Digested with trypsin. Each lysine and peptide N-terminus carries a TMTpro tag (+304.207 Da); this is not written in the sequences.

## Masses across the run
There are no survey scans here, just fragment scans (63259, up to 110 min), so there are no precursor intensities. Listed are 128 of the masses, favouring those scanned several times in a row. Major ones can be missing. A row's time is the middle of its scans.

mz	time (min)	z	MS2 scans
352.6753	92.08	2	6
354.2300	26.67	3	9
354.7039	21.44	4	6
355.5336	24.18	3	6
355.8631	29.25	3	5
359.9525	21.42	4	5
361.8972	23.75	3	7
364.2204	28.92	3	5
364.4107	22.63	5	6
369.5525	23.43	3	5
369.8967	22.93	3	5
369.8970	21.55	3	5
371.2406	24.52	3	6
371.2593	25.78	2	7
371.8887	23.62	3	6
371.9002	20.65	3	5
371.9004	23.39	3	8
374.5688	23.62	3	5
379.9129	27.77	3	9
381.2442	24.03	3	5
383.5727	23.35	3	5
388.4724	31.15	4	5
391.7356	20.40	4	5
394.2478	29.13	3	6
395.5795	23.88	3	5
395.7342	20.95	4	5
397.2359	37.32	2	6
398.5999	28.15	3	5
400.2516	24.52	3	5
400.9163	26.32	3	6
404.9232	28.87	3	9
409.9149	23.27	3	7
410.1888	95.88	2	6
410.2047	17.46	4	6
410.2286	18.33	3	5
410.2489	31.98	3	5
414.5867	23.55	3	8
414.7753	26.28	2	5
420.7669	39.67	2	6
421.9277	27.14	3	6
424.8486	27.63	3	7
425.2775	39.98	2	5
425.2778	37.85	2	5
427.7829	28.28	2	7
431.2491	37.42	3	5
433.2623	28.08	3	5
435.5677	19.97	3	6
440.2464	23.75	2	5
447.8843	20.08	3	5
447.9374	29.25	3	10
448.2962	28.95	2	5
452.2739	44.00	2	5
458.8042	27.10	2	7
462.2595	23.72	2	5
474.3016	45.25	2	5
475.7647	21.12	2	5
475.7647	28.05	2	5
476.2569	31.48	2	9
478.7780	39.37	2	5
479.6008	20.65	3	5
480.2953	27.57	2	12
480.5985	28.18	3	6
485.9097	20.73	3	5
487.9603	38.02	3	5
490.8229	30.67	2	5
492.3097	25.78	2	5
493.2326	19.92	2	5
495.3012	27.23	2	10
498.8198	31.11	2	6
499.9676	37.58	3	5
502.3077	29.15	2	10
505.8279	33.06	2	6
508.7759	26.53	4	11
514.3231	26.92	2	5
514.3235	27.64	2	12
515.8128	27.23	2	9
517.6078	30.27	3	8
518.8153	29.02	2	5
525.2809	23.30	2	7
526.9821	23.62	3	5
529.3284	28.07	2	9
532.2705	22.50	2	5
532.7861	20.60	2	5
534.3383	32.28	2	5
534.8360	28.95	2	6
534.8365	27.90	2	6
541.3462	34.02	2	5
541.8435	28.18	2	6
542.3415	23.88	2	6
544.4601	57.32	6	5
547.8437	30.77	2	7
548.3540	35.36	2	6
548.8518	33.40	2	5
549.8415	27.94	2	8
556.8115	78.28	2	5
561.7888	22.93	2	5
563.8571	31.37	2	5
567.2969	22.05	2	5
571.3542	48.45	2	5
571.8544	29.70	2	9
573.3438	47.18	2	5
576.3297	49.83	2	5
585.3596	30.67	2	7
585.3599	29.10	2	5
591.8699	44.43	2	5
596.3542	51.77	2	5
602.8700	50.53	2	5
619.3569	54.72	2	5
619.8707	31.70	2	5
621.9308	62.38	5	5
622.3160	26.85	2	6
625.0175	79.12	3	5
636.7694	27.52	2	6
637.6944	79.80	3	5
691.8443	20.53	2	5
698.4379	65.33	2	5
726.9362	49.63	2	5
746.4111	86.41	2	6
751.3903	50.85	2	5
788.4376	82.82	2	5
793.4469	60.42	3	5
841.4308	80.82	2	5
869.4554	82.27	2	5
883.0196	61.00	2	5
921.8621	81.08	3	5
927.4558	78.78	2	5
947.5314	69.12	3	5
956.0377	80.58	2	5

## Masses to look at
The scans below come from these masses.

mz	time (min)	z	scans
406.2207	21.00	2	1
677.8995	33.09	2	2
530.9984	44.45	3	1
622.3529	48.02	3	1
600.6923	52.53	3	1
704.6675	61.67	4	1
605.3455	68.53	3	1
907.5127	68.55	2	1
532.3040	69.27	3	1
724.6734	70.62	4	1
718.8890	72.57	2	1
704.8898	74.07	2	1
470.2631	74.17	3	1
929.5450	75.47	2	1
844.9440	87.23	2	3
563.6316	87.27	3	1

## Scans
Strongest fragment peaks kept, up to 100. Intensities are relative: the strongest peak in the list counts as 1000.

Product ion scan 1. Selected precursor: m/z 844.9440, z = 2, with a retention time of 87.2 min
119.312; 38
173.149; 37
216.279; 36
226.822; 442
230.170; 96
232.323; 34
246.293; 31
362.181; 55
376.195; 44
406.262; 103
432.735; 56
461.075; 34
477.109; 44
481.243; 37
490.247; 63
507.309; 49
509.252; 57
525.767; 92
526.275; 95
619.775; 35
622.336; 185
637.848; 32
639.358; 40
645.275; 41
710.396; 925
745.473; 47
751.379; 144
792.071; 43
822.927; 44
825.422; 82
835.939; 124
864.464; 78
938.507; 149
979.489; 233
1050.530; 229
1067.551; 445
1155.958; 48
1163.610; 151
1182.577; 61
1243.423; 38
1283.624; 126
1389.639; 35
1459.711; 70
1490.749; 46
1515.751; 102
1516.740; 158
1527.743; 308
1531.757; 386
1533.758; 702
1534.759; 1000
Annotated peaks: 362.18 [y(3)-NH3], 406.26 [b(1)], 507.31 [b(2)], 509.25 [y(4)-NH3], 525.77 [y(9)-NH3²⁺], 526.28 [y(4)], 622.34 [b(3)], 639.36 [y(5)], 710.40 [y(6)], 751.38 [b(4)], 825.42 [y(7)], 835.94 [p-H2O²⁺], 864.46 [b(5)], 938.51 [y(8)], 979.49 [b(6)], 1050.53 [b(7)], 1067.55 [y(9)], 1163.61 [b(8)], 1182.58 [y(10)], 1283.62 [y(11)]
Sequence: TTDELDAIFFGR 99%

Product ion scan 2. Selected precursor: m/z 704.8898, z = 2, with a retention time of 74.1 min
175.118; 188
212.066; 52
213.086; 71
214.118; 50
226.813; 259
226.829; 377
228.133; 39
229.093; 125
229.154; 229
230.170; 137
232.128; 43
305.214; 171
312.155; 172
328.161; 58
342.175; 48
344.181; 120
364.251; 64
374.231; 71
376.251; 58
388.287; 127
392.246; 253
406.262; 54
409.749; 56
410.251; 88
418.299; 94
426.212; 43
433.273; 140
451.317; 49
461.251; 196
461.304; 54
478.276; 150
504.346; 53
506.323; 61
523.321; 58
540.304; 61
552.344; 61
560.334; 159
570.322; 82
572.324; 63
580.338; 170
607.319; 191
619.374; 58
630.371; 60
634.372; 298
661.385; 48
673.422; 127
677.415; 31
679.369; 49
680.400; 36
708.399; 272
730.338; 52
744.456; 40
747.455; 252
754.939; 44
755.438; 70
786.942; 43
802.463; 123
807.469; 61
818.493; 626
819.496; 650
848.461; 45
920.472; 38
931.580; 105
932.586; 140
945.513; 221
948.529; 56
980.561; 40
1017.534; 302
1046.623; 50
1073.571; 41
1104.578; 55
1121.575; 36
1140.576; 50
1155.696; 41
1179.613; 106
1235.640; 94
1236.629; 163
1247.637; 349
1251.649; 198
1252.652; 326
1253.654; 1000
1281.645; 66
Annotated peaks: 175.12 [y(1)], 305.21 [cleaved tag], 364.25 [a(1)], 392.25 [b(1)], 461.25 [y(3)-NH3], 461.30 [a(2)], 478.28 [y(3)], 560.33 [b(3)], 607.32 [y(4)], 673.42 [b(4)], 802.46 [b(5)], 920.47 [y(7)], 1017.53 [y(8)], 1121.58 [b(7)]
Sequence: SPAIEEW(+3.99)LR 90%

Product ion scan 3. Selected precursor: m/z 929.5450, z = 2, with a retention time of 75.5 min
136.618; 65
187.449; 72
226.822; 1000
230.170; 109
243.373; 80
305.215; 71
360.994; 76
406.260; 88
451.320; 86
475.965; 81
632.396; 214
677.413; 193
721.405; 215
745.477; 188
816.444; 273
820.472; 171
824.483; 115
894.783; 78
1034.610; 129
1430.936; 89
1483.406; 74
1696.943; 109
Annotated peaks: 305.22 [cleaved tag], 406.26 [b(1)], 451.32 [y(1)], 677.41 [y(3)], 721.41 [b(4)], 820.47 [b(5)], 824.48 [y(4)], 1034.61 [b(7)]
Sequence: TSVEVITFPEK 99%

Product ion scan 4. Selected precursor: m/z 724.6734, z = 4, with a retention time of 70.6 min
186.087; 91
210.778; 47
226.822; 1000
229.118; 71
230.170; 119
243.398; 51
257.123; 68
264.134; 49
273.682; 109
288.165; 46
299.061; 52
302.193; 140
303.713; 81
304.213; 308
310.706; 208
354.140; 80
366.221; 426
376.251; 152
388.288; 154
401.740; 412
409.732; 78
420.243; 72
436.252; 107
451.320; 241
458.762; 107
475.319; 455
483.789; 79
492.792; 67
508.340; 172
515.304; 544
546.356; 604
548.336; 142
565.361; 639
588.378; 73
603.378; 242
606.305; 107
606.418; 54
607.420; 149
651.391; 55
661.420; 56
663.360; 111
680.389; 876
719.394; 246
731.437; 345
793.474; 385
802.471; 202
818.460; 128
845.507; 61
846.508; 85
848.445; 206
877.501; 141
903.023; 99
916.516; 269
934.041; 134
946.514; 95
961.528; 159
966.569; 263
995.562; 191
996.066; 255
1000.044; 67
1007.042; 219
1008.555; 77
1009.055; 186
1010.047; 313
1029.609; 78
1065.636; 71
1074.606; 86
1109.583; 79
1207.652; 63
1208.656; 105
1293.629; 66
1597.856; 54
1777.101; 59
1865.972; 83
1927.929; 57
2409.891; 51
Annotated peaks: 186.09 [int. GQ], 229.12 [int. LD], 257.12 [int. AGQ], 376.25 [b(1)], 451.32 [y(1)], 475.32 [b(2)], 508.34 [y(2)], 546.36 [b(3)], 548.34 [y(3)-NH3], 565.36 [y(3)], 603.38 [b(4)], 661.42 [int. LDK], 663.36 [y(4)-NH3], 680.39 [y(4)], 731.44 [b(5)], 793.47 [y(5)], 802.47 [b(6)], 845.51 [b(11)²⁺], 877.50 [y(11)²⁺], 903.02 [b(12)²⁺], 916.52 [b(7)], 934.04 [y(12)²⁺], 995.56 [b(14)²⁺], 996.07 [b(14)²⁺ isotope], 1074.61 [y(8)-NH3]
Sequence: AVAGQANLLDKDGQIIDGGK 99%
Probably mixed in: DGEIVQYVPFDKR (3+, m/z 725.41): 606.31 [b(3)], 607.42 [y(2)], 818.46 [b(5)], 946.51 [b(6)], 966.57 [y(5)], 1065.64 [y(6)], 1109.58 [b(7)]

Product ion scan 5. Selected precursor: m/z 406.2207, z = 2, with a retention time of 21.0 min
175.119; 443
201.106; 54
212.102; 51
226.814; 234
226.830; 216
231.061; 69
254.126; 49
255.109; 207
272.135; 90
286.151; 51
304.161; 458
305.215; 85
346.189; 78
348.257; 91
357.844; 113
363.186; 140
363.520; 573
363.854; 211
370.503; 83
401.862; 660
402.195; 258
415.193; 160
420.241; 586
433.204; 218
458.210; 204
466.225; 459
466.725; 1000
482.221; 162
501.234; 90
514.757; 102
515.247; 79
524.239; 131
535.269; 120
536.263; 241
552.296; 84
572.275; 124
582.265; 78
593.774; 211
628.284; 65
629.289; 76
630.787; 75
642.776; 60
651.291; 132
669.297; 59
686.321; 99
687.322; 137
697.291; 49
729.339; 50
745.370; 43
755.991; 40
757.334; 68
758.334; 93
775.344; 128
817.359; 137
Annotated peaks: no assignments
Sequence: unidentified

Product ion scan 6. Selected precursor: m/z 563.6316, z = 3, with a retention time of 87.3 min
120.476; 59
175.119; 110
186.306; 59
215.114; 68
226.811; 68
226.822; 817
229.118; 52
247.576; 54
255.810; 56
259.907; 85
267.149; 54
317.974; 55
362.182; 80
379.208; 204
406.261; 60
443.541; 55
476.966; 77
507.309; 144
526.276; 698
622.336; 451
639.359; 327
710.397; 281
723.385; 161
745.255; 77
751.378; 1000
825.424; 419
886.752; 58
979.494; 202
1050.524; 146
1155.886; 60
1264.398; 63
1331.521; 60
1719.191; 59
Same neutral mass as scan 1, in a different charge state and at about the same time. Shared peaks include that scan's b(3), b(4), b(6), b(7), y(4), y(5), y(6) and y(7).
Annotated peaks: 175.12 [y(1)], 215.11 [y(2)-NH3], 229.12 [int. LD], 362.18 [y(3)-NH3], 379.21 [y(3)], 406.26 [b(1)], 507.31 [b(2)], 526.28 [y(4)], 622.34 [b(3)], 639.36 [y(5)], 710.40 [y(6)], 723.39 [a(4)], 751.38 [b(4)], 825.42 [y(7)], 979.49 [b(6)], 1050.52 [b(7)]
Sequence: TTDELDAIFFGR 99%

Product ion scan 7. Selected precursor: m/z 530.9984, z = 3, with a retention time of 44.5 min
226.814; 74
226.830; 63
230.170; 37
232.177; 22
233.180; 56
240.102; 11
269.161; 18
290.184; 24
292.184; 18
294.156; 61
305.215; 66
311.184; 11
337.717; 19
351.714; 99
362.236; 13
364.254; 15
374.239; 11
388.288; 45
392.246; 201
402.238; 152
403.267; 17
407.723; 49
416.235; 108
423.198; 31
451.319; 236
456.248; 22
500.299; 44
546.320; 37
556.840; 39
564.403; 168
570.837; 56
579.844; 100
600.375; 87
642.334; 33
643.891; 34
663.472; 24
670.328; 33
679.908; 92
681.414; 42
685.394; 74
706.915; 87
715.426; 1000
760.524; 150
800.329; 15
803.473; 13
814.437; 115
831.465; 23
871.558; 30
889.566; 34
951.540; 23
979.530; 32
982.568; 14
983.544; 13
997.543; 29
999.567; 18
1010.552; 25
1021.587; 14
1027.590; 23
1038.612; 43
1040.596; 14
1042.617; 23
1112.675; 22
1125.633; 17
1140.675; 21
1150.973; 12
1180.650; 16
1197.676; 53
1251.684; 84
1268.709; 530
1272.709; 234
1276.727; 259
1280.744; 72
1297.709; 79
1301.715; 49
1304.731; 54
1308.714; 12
Annotated peaks: 305.22 [cleaved tag], 311.18 [int. PGR], 351.71 [b(4)²⁺], 364.25 [a(1)], 392.25 [b(1)], 407.72 [b(5)-NH3²⁺], 416.24 [b(5)²⁺], 451.32 [y(1)], 456.25 [b(6)-NH3²⁺], 546.32 [b(3)], 564.40 [y(2)], 570.84 [b(8)²⁺], 600.38 [y(8)²⁺], 663.47 [y(3)], 685.39 [b(4)-NH3], 760.52 [y(4)], 803.47 [a(5)], 814.44 [b(5)-NH3], 831.47 [b(5)], 871.56 [y(5)-H2O], 889.57 [y(5)], 1010.55 [b(7)-NH3], 1027.59 [b(7)], 1112.68 [a(8)], 1140.68 [b(8)]
Sequence: SPGREPVIK 99%

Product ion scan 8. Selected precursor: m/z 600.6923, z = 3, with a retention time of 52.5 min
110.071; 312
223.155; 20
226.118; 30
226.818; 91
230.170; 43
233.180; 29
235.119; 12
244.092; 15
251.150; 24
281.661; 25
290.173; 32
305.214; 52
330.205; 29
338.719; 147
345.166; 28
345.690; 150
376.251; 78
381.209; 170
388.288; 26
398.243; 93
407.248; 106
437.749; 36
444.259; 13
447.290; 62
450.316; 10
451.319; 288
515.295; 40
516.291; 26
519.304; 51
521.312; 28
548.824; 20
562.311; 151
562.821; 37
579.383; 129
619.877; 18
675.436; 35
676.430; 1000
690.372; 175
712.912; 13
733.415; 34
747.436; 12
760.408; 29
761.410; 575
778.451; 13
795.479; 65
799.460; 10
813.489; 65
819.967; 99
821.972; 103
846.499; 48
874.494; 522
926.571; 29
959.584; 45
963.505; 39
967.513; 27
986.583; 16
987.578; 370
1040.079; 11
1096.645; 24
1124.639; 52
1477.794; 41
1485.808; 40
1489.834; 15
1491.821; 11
Annotated peaks: 110.07 [H immonium], 223.16 [int. LH-CO], 226.12 [int. PQ], 235.12 [int. HP], 244.09 [int. DQ], 251.15 [int. LH], 305.21 [cleaved tag], 330.21 [y(3)-NH3²⁺], 338.72 [y(3)²⁺], 376.25 [b(1)], 407.25 [y(4)²⁺], 447.29 [b(2)], 451.32 [y(1)], 562.31 [b(3)], 562.82 [b(8)²⁺], 579.38 [y(2)], 619.88 [y(8)²⁺], 676.43 [y(3)], 690.37 [b(4)], 712.91 [y(10)²⁺], 733.42 [a(5)], 761.41 [b(5)], 795.48 [y(4)-H2O], 813.49 [y(4)], 846.50 [a(6)], 874.49 [b(6)], 926.57 [y(5)], 959.58 [a(7)], 987.58 [b(7)], 1096.65 [a(8)], 1124.64 [b(8)]
Sequence: AADQALLHPQK 99%

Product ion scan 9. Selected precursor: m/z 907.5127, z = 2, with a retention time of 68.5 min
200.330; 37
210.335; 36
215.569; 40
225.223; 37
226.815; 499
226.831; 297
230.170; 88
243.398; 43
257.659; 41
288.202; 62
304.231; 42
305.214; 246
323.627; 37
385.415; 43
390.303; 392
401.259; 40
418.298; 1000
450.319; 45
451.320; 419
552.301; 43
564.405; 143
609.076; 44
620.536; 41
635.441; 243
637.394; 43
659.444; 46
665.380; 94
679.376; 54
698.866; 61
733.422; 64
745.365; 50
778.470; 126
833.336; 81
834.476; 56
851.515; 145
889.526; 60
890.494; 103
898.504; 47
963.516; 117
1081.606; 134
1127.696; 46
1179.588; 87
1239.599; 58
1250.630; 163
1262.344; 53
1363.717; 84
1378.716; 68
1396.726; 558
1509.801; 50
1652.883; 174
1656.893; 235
Annotated peaks: 305.21 [cleaved tag], 390.30 [a(1)], 418.30 [b(1)], 451.32 [y(1)], 564.41 [y(2)], 635.44 [y(3)], 698.87 [y(10)²⁺], 733.42 [b(4)], 834.48 [b(5)], 851.52 [y(5)], 898.50 [p-H2O²⁺], 963.52 [b(6)], 1081.61 [y(7)], 1179.59 [b(8)], 1250.63 [b(9)], 1363.72 [b(10)], 1378.72 [y(10)-H2O], 1396.73 [y(10)]
Sequence: LPSMTESEAIK 99%

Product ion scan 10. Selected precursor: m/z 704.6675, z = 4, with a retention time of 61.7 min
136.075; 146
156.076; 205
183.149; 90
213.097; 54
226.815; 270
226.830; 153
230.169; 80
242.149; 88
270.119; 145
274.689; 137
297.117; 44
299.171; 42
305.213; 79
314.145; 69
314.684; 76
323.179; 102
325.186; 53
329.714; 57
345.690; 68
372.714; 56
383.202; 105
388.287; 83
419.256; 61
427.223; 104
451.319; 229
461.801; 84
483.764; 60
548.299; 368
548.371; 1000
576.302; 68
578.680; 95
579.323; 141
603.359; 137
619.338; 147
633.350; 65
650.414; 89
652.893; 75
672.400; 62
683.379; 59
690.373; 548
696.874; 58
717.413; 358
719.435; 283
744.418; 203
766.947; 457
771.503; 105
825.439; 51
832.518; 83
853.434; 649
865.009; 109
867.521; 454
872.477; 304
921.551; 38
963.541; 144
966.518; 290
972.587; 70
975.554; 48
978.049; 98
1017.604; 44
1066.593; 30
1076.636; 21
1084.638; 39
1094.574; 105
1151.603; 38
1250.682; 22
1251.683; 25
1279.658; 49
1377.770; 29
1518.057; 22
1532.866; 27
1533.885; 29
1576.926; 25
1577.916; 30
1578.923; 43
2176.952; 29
Annotated peaks: 305.21 [cleaved tag], 325.19 [int. PVQ], 419.26 [b(1)], 451.32 [y(1)], 548.30 [b(2)], 578.68 [y(10)³⁺], 650.41 [y(3)], 744.42 [b(4)], 771.50 [int. IPQK], 867.52 [y(10)²⁺], 872.48 [b(5)], 963.54 [y(6)], 972.59 [y(12)²⁺], 1017.60 [b(13)-NH3²⁺]
Sequence: NEPVQPIPQKLPTDAQK 99%
Probably mixed in: ANEAYLQGQLGNPK (3+, m/z 704.40): 548.37 [y(2)], 619.34 [b(3)], 690.37 [b(4)], 719.44 [y(4)], 832.52 [y(5)], 853.43 [b(5)], 966.52 [b(6)], 1094.57 [b(7)], 1151.60 [b(8)], 1279.66 [b(9)]

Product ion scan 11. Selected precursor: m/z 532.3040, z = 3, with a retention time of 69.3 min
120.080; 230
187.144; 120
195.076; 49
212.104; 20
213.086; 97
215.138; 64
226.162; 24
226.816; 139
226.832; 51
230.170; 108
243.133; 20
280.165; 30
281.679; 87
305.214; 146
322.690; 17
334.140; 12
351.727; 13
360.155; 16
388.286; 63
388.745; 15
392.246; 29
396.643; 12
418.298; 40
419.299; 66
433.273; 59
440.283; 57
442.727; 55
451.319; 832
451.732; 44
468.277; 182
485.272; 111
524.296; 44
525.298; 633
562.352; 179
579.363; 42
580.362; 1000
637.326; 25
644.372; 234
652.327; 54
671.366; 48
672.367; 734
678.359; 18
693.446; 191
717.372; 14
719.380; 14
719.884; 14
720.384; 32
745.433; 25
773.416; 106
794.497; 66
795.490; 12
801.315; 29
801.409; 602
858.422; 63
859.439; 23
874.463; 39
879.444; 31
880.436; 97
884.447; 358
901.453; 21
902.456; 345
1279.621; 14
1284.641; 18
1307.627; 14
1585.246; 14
Annotated peaks: 120.08 [F immonium], 187.14 [int. TL-CO], 215.14 [int. TL], 226.16 [y(1)²⁺], 243.13 [int. LE], 281.68 [y(2)-H2O²⁺], 305.21 [cleaved tag], 334.14 [int. GFE], 388.75 [y(4)-H2O²⁺], 440.28 [a(1)], 451.32 [y(1)], 468.28 [b(1)], 525.30 [b(2)], 562.35 [y(2)-H2O], 580.36 [y(2)], 644.37 [a(3)], 672.37 [b(3)], 693.45 [y(3)], 773.42 [a(4)], 794.50 [y(4)], 801.41 [b(4)], 874.46 [a(5)], 884.45 [b(5)-H2O], 902.46 [b(5)]
Sequence: YGFETLEK 99%

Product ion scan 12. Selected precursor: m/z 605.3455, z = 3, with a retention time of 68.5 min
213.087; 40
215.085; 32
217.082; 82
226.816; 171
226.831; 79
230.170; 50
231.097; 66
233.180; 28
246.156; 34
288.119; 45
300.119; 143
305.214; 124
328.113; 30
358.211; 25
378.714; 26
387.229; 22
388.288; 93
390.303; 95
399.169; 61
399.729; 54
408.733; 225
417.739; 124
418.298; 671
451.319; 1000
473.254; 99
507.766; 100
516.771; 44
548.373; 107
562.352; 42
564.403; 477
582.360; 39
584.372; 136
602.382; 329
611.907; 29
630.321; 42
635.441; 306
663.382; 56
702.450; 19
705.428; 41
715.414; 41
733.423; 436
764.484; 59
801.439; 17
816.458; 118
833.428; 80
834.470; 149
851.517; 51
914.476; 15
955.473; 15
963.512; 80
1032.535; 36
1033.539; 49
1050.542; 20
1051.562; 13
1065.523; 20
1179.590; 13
The same neutral mass as scan 9, in a different charge state and at about the same time. Shared peaks include scan 9's b(4), b(5), b(6), b(8), y(1), y(2), y(3) and y(5).
Annotated peaks: 213.09 [int. TE-H2O], 217.08 [int. ES], 231.10 [int. TE], 288.12 [int. SEA], 305.21 [cleaved tag], 390.30 [a(1)], 418.30 [b(1)], 451.32 [y(1)], 564.40 [y(2)], 584.37 [b(3)-H2O], 602.38 [b(3)], 635.44 [y(3)], 705.43 [a(4)], 715.41 [b(4)-H2O], 733.42 [b(4)], 764.48 [y(4)], 816.46 [b(5)-H2O], 834.47 [b(5)], 851.52 [y(5)], 963.51 [b(6)], 1032.54 [b(7)-H2O], 1050.54 [b(7)], 1179.59 [b(8)]
Sequence: LPSMTESEAIK 99%

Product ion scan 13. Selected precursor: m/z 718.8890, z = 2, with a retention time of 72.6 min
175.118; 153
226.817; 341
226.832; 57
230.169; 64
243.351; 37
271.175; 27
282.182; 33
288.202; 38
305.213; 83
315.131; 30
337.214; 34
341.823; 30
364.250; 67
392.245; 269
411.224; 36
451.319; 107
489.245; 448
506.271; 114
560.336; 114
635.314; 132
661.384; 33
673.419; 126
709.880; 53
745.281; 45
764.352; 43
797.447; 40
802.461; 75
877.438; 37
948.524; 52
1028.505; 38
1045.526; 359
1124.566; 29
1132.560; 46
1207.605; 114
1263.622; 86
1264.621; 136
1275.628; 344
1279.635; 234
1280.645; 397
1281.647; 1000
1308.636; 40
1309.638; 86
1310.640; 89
Relative to scan 2, this peptide measures about 28.00 Da heavier. Shared peaks include scan 2's b(1), b(3), b(4), b(5) and y(1). Moved by the same mass: scan 2's y(3) to 506.27, y(4) to 635.31, y(8) to 1045.53.
Annotated peaks: 175.12 [y(1)], 271.18 [y(2)-NH3], 282.18 [int. PAI], 288.20 [y(2)], 305.21 [cleaved tag], 364.25 [a(1)], 392.25 [b(1)], 411.22 [int. PAIE], 489.25 [y(3)-NH3], 506.27 [y(3)], 560.34 [b(3)], 635.31 [y(4)], 673.42 [b(4)], 709.88 [p-H2O²⁺], 764.35 [y(5)], 802.46 [b(5)], 877.44 [y(6)], 1028.51 [y(8)-NH3], 1045.53 [y(8)]
Sequence: SPAIEEW(+31.99)LR 90%

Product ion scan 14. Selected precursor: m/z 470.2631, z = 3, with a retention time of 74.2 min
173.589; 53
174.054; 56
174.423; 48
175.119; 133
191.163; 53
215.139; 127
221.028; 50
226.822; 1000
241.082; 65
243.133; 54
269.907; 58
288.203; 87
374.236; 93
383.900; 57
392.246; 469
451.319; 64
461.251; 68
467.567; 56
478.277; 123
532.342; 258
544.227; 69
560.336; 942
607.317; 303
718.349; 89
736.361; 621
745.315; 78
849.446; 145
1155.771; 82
Same neutral mass as scan 2, in a different charge state and at about the same time. Shared peaks include that scan's b(1), b(3), y(1), y(3) and y(4).
Annotated peaks: 175.12 [y(1)], 215.14 [int. IE-CO], 243.13 [int. IE], 288.20 [y(2)], 392.25 [b(1)], 461.25 [y(3)-NH3], 478.28 [y(3)], 532.34 [a(3)], 560.34 [b(3)], 607.32 [y(4)], 718.35 [y(5)-H2O], 736.36 [y(5)], 849.45 [y(6)]
Sequence: SPAIEEW(+3.99)LR 90%

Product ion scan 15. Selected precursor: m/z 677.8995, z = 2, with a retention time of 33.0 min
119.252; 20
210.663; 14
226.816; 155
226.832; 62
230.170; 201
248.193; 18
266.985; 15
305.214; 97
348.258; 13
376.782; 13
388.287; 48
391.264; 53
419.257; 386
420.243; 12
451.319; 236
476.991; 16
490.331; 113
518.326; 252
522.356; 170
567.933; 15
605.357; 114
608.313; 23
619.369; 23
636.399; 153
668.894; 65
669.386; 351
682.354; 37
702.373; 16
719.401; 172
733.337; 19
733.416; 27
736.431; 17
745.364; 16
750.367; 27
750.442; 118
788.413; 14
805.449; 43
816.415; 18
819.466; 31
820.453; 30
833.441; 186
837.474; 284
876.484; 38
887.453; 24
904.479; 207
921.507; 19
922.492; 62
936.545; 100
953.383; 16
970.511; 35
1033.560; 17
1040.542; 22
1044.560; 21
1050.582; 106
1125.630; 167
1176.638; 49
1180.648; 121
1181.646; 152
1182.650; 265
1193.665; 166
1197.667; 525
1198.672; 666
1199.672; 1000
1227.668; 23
Annotated peaks: 305.21 [cleaved tag], 391.26 [a(1)], 419.26 [b(1)], 451.32 [y(1)], 490.33 [a(2)], 518.33 [b(2)], 522.36 [y(2)], 605.36 [b(3)], 619.37 [y(3)-NH3], 636.40 [y(3)], 668.89 [p-H2O²⁺], 669.39 [p-NH3²⁺], 702.37 [b(4)-NH3], 719.40 [b(4)], 733.42 [y(4)-NH3], 750.44 [y(4)], 805.45 [a(5)], 816.42 [b(5)-NH3], 819.47 [y(5)-H2O], 820.45 [y(5)-NH3], 833.44 [b(5)], 837.47 [y(5)], 876.48 [a(6)], 887.45 [b(6)-NH3], 904.48 [b(6)], 936.55 [y(6)]
Sequence: NVSNNAK 99%

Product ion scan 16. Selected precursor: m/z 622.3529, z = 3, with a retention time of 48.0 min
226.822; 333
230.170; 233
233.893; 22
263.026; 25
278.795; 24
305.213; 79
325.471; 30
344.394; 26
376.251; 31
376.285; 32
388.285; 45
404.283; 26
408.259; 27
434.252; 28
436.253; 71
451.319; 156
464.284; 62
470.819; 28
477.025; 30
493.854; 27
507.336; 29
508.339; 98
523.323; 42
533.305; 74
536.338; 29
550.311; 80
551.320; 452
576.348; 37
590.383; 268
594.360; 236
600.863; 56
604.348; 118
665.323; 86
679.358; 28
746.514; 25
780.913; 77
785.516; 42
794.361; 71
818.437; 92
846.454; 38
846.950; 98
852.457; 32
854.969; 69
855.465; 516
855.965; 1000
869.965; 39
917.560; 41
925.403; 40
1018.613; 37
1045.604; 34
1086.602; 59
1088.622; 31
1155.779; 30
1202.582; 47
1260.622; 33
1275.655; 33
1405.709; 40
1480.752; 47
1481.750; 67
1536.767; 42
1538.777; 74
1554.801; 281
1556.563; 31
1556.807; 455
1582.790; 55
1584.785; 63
Annotated peaks: 305.21 [cleaved tag], 408.26 [a(1)], 436.25 [b(1)], 451.32 [y(1)], 470.82 [y(3)²⁺], 508.34 [y(2)], 536.34 [y(4)²⁺], 600.86 [y(5)²⁺], 665.32 [b(3)], 679.36 [b(6)²⁺], 794.36 [b(4)], 925.40 [b(5)]
Sequence: MNDEMKGK 90%

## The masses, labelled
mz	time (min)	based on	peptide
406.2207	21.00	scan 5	not assigned
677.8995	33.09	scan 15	NVSNNAK
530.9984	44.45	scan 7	SPGREPVIK
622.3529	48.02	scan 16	MNDEMKGK
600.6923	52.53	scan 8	AADQALLHPQK
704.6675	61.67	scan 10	NEPVQPIPQKLPTDAQK
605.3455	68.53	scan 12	LPSMTESEAIK
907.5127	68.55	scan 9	LPSMTESEAIK
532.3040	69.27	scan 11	YGFETLEK
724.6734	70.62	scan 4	AVAGQANLLDKDGQIIDGGK
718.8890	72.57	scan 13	SPAIEEW(+31.99)LR
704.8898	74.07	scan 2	SPAIEEW(+3.99)LR
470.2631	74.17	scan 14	SPAIEEW(+3.99)LR
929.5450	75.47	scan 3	TSVEVITFPEK
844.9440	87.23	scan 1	TTDELDAIFFGR
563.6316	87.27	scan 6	TTDELDAIFFGR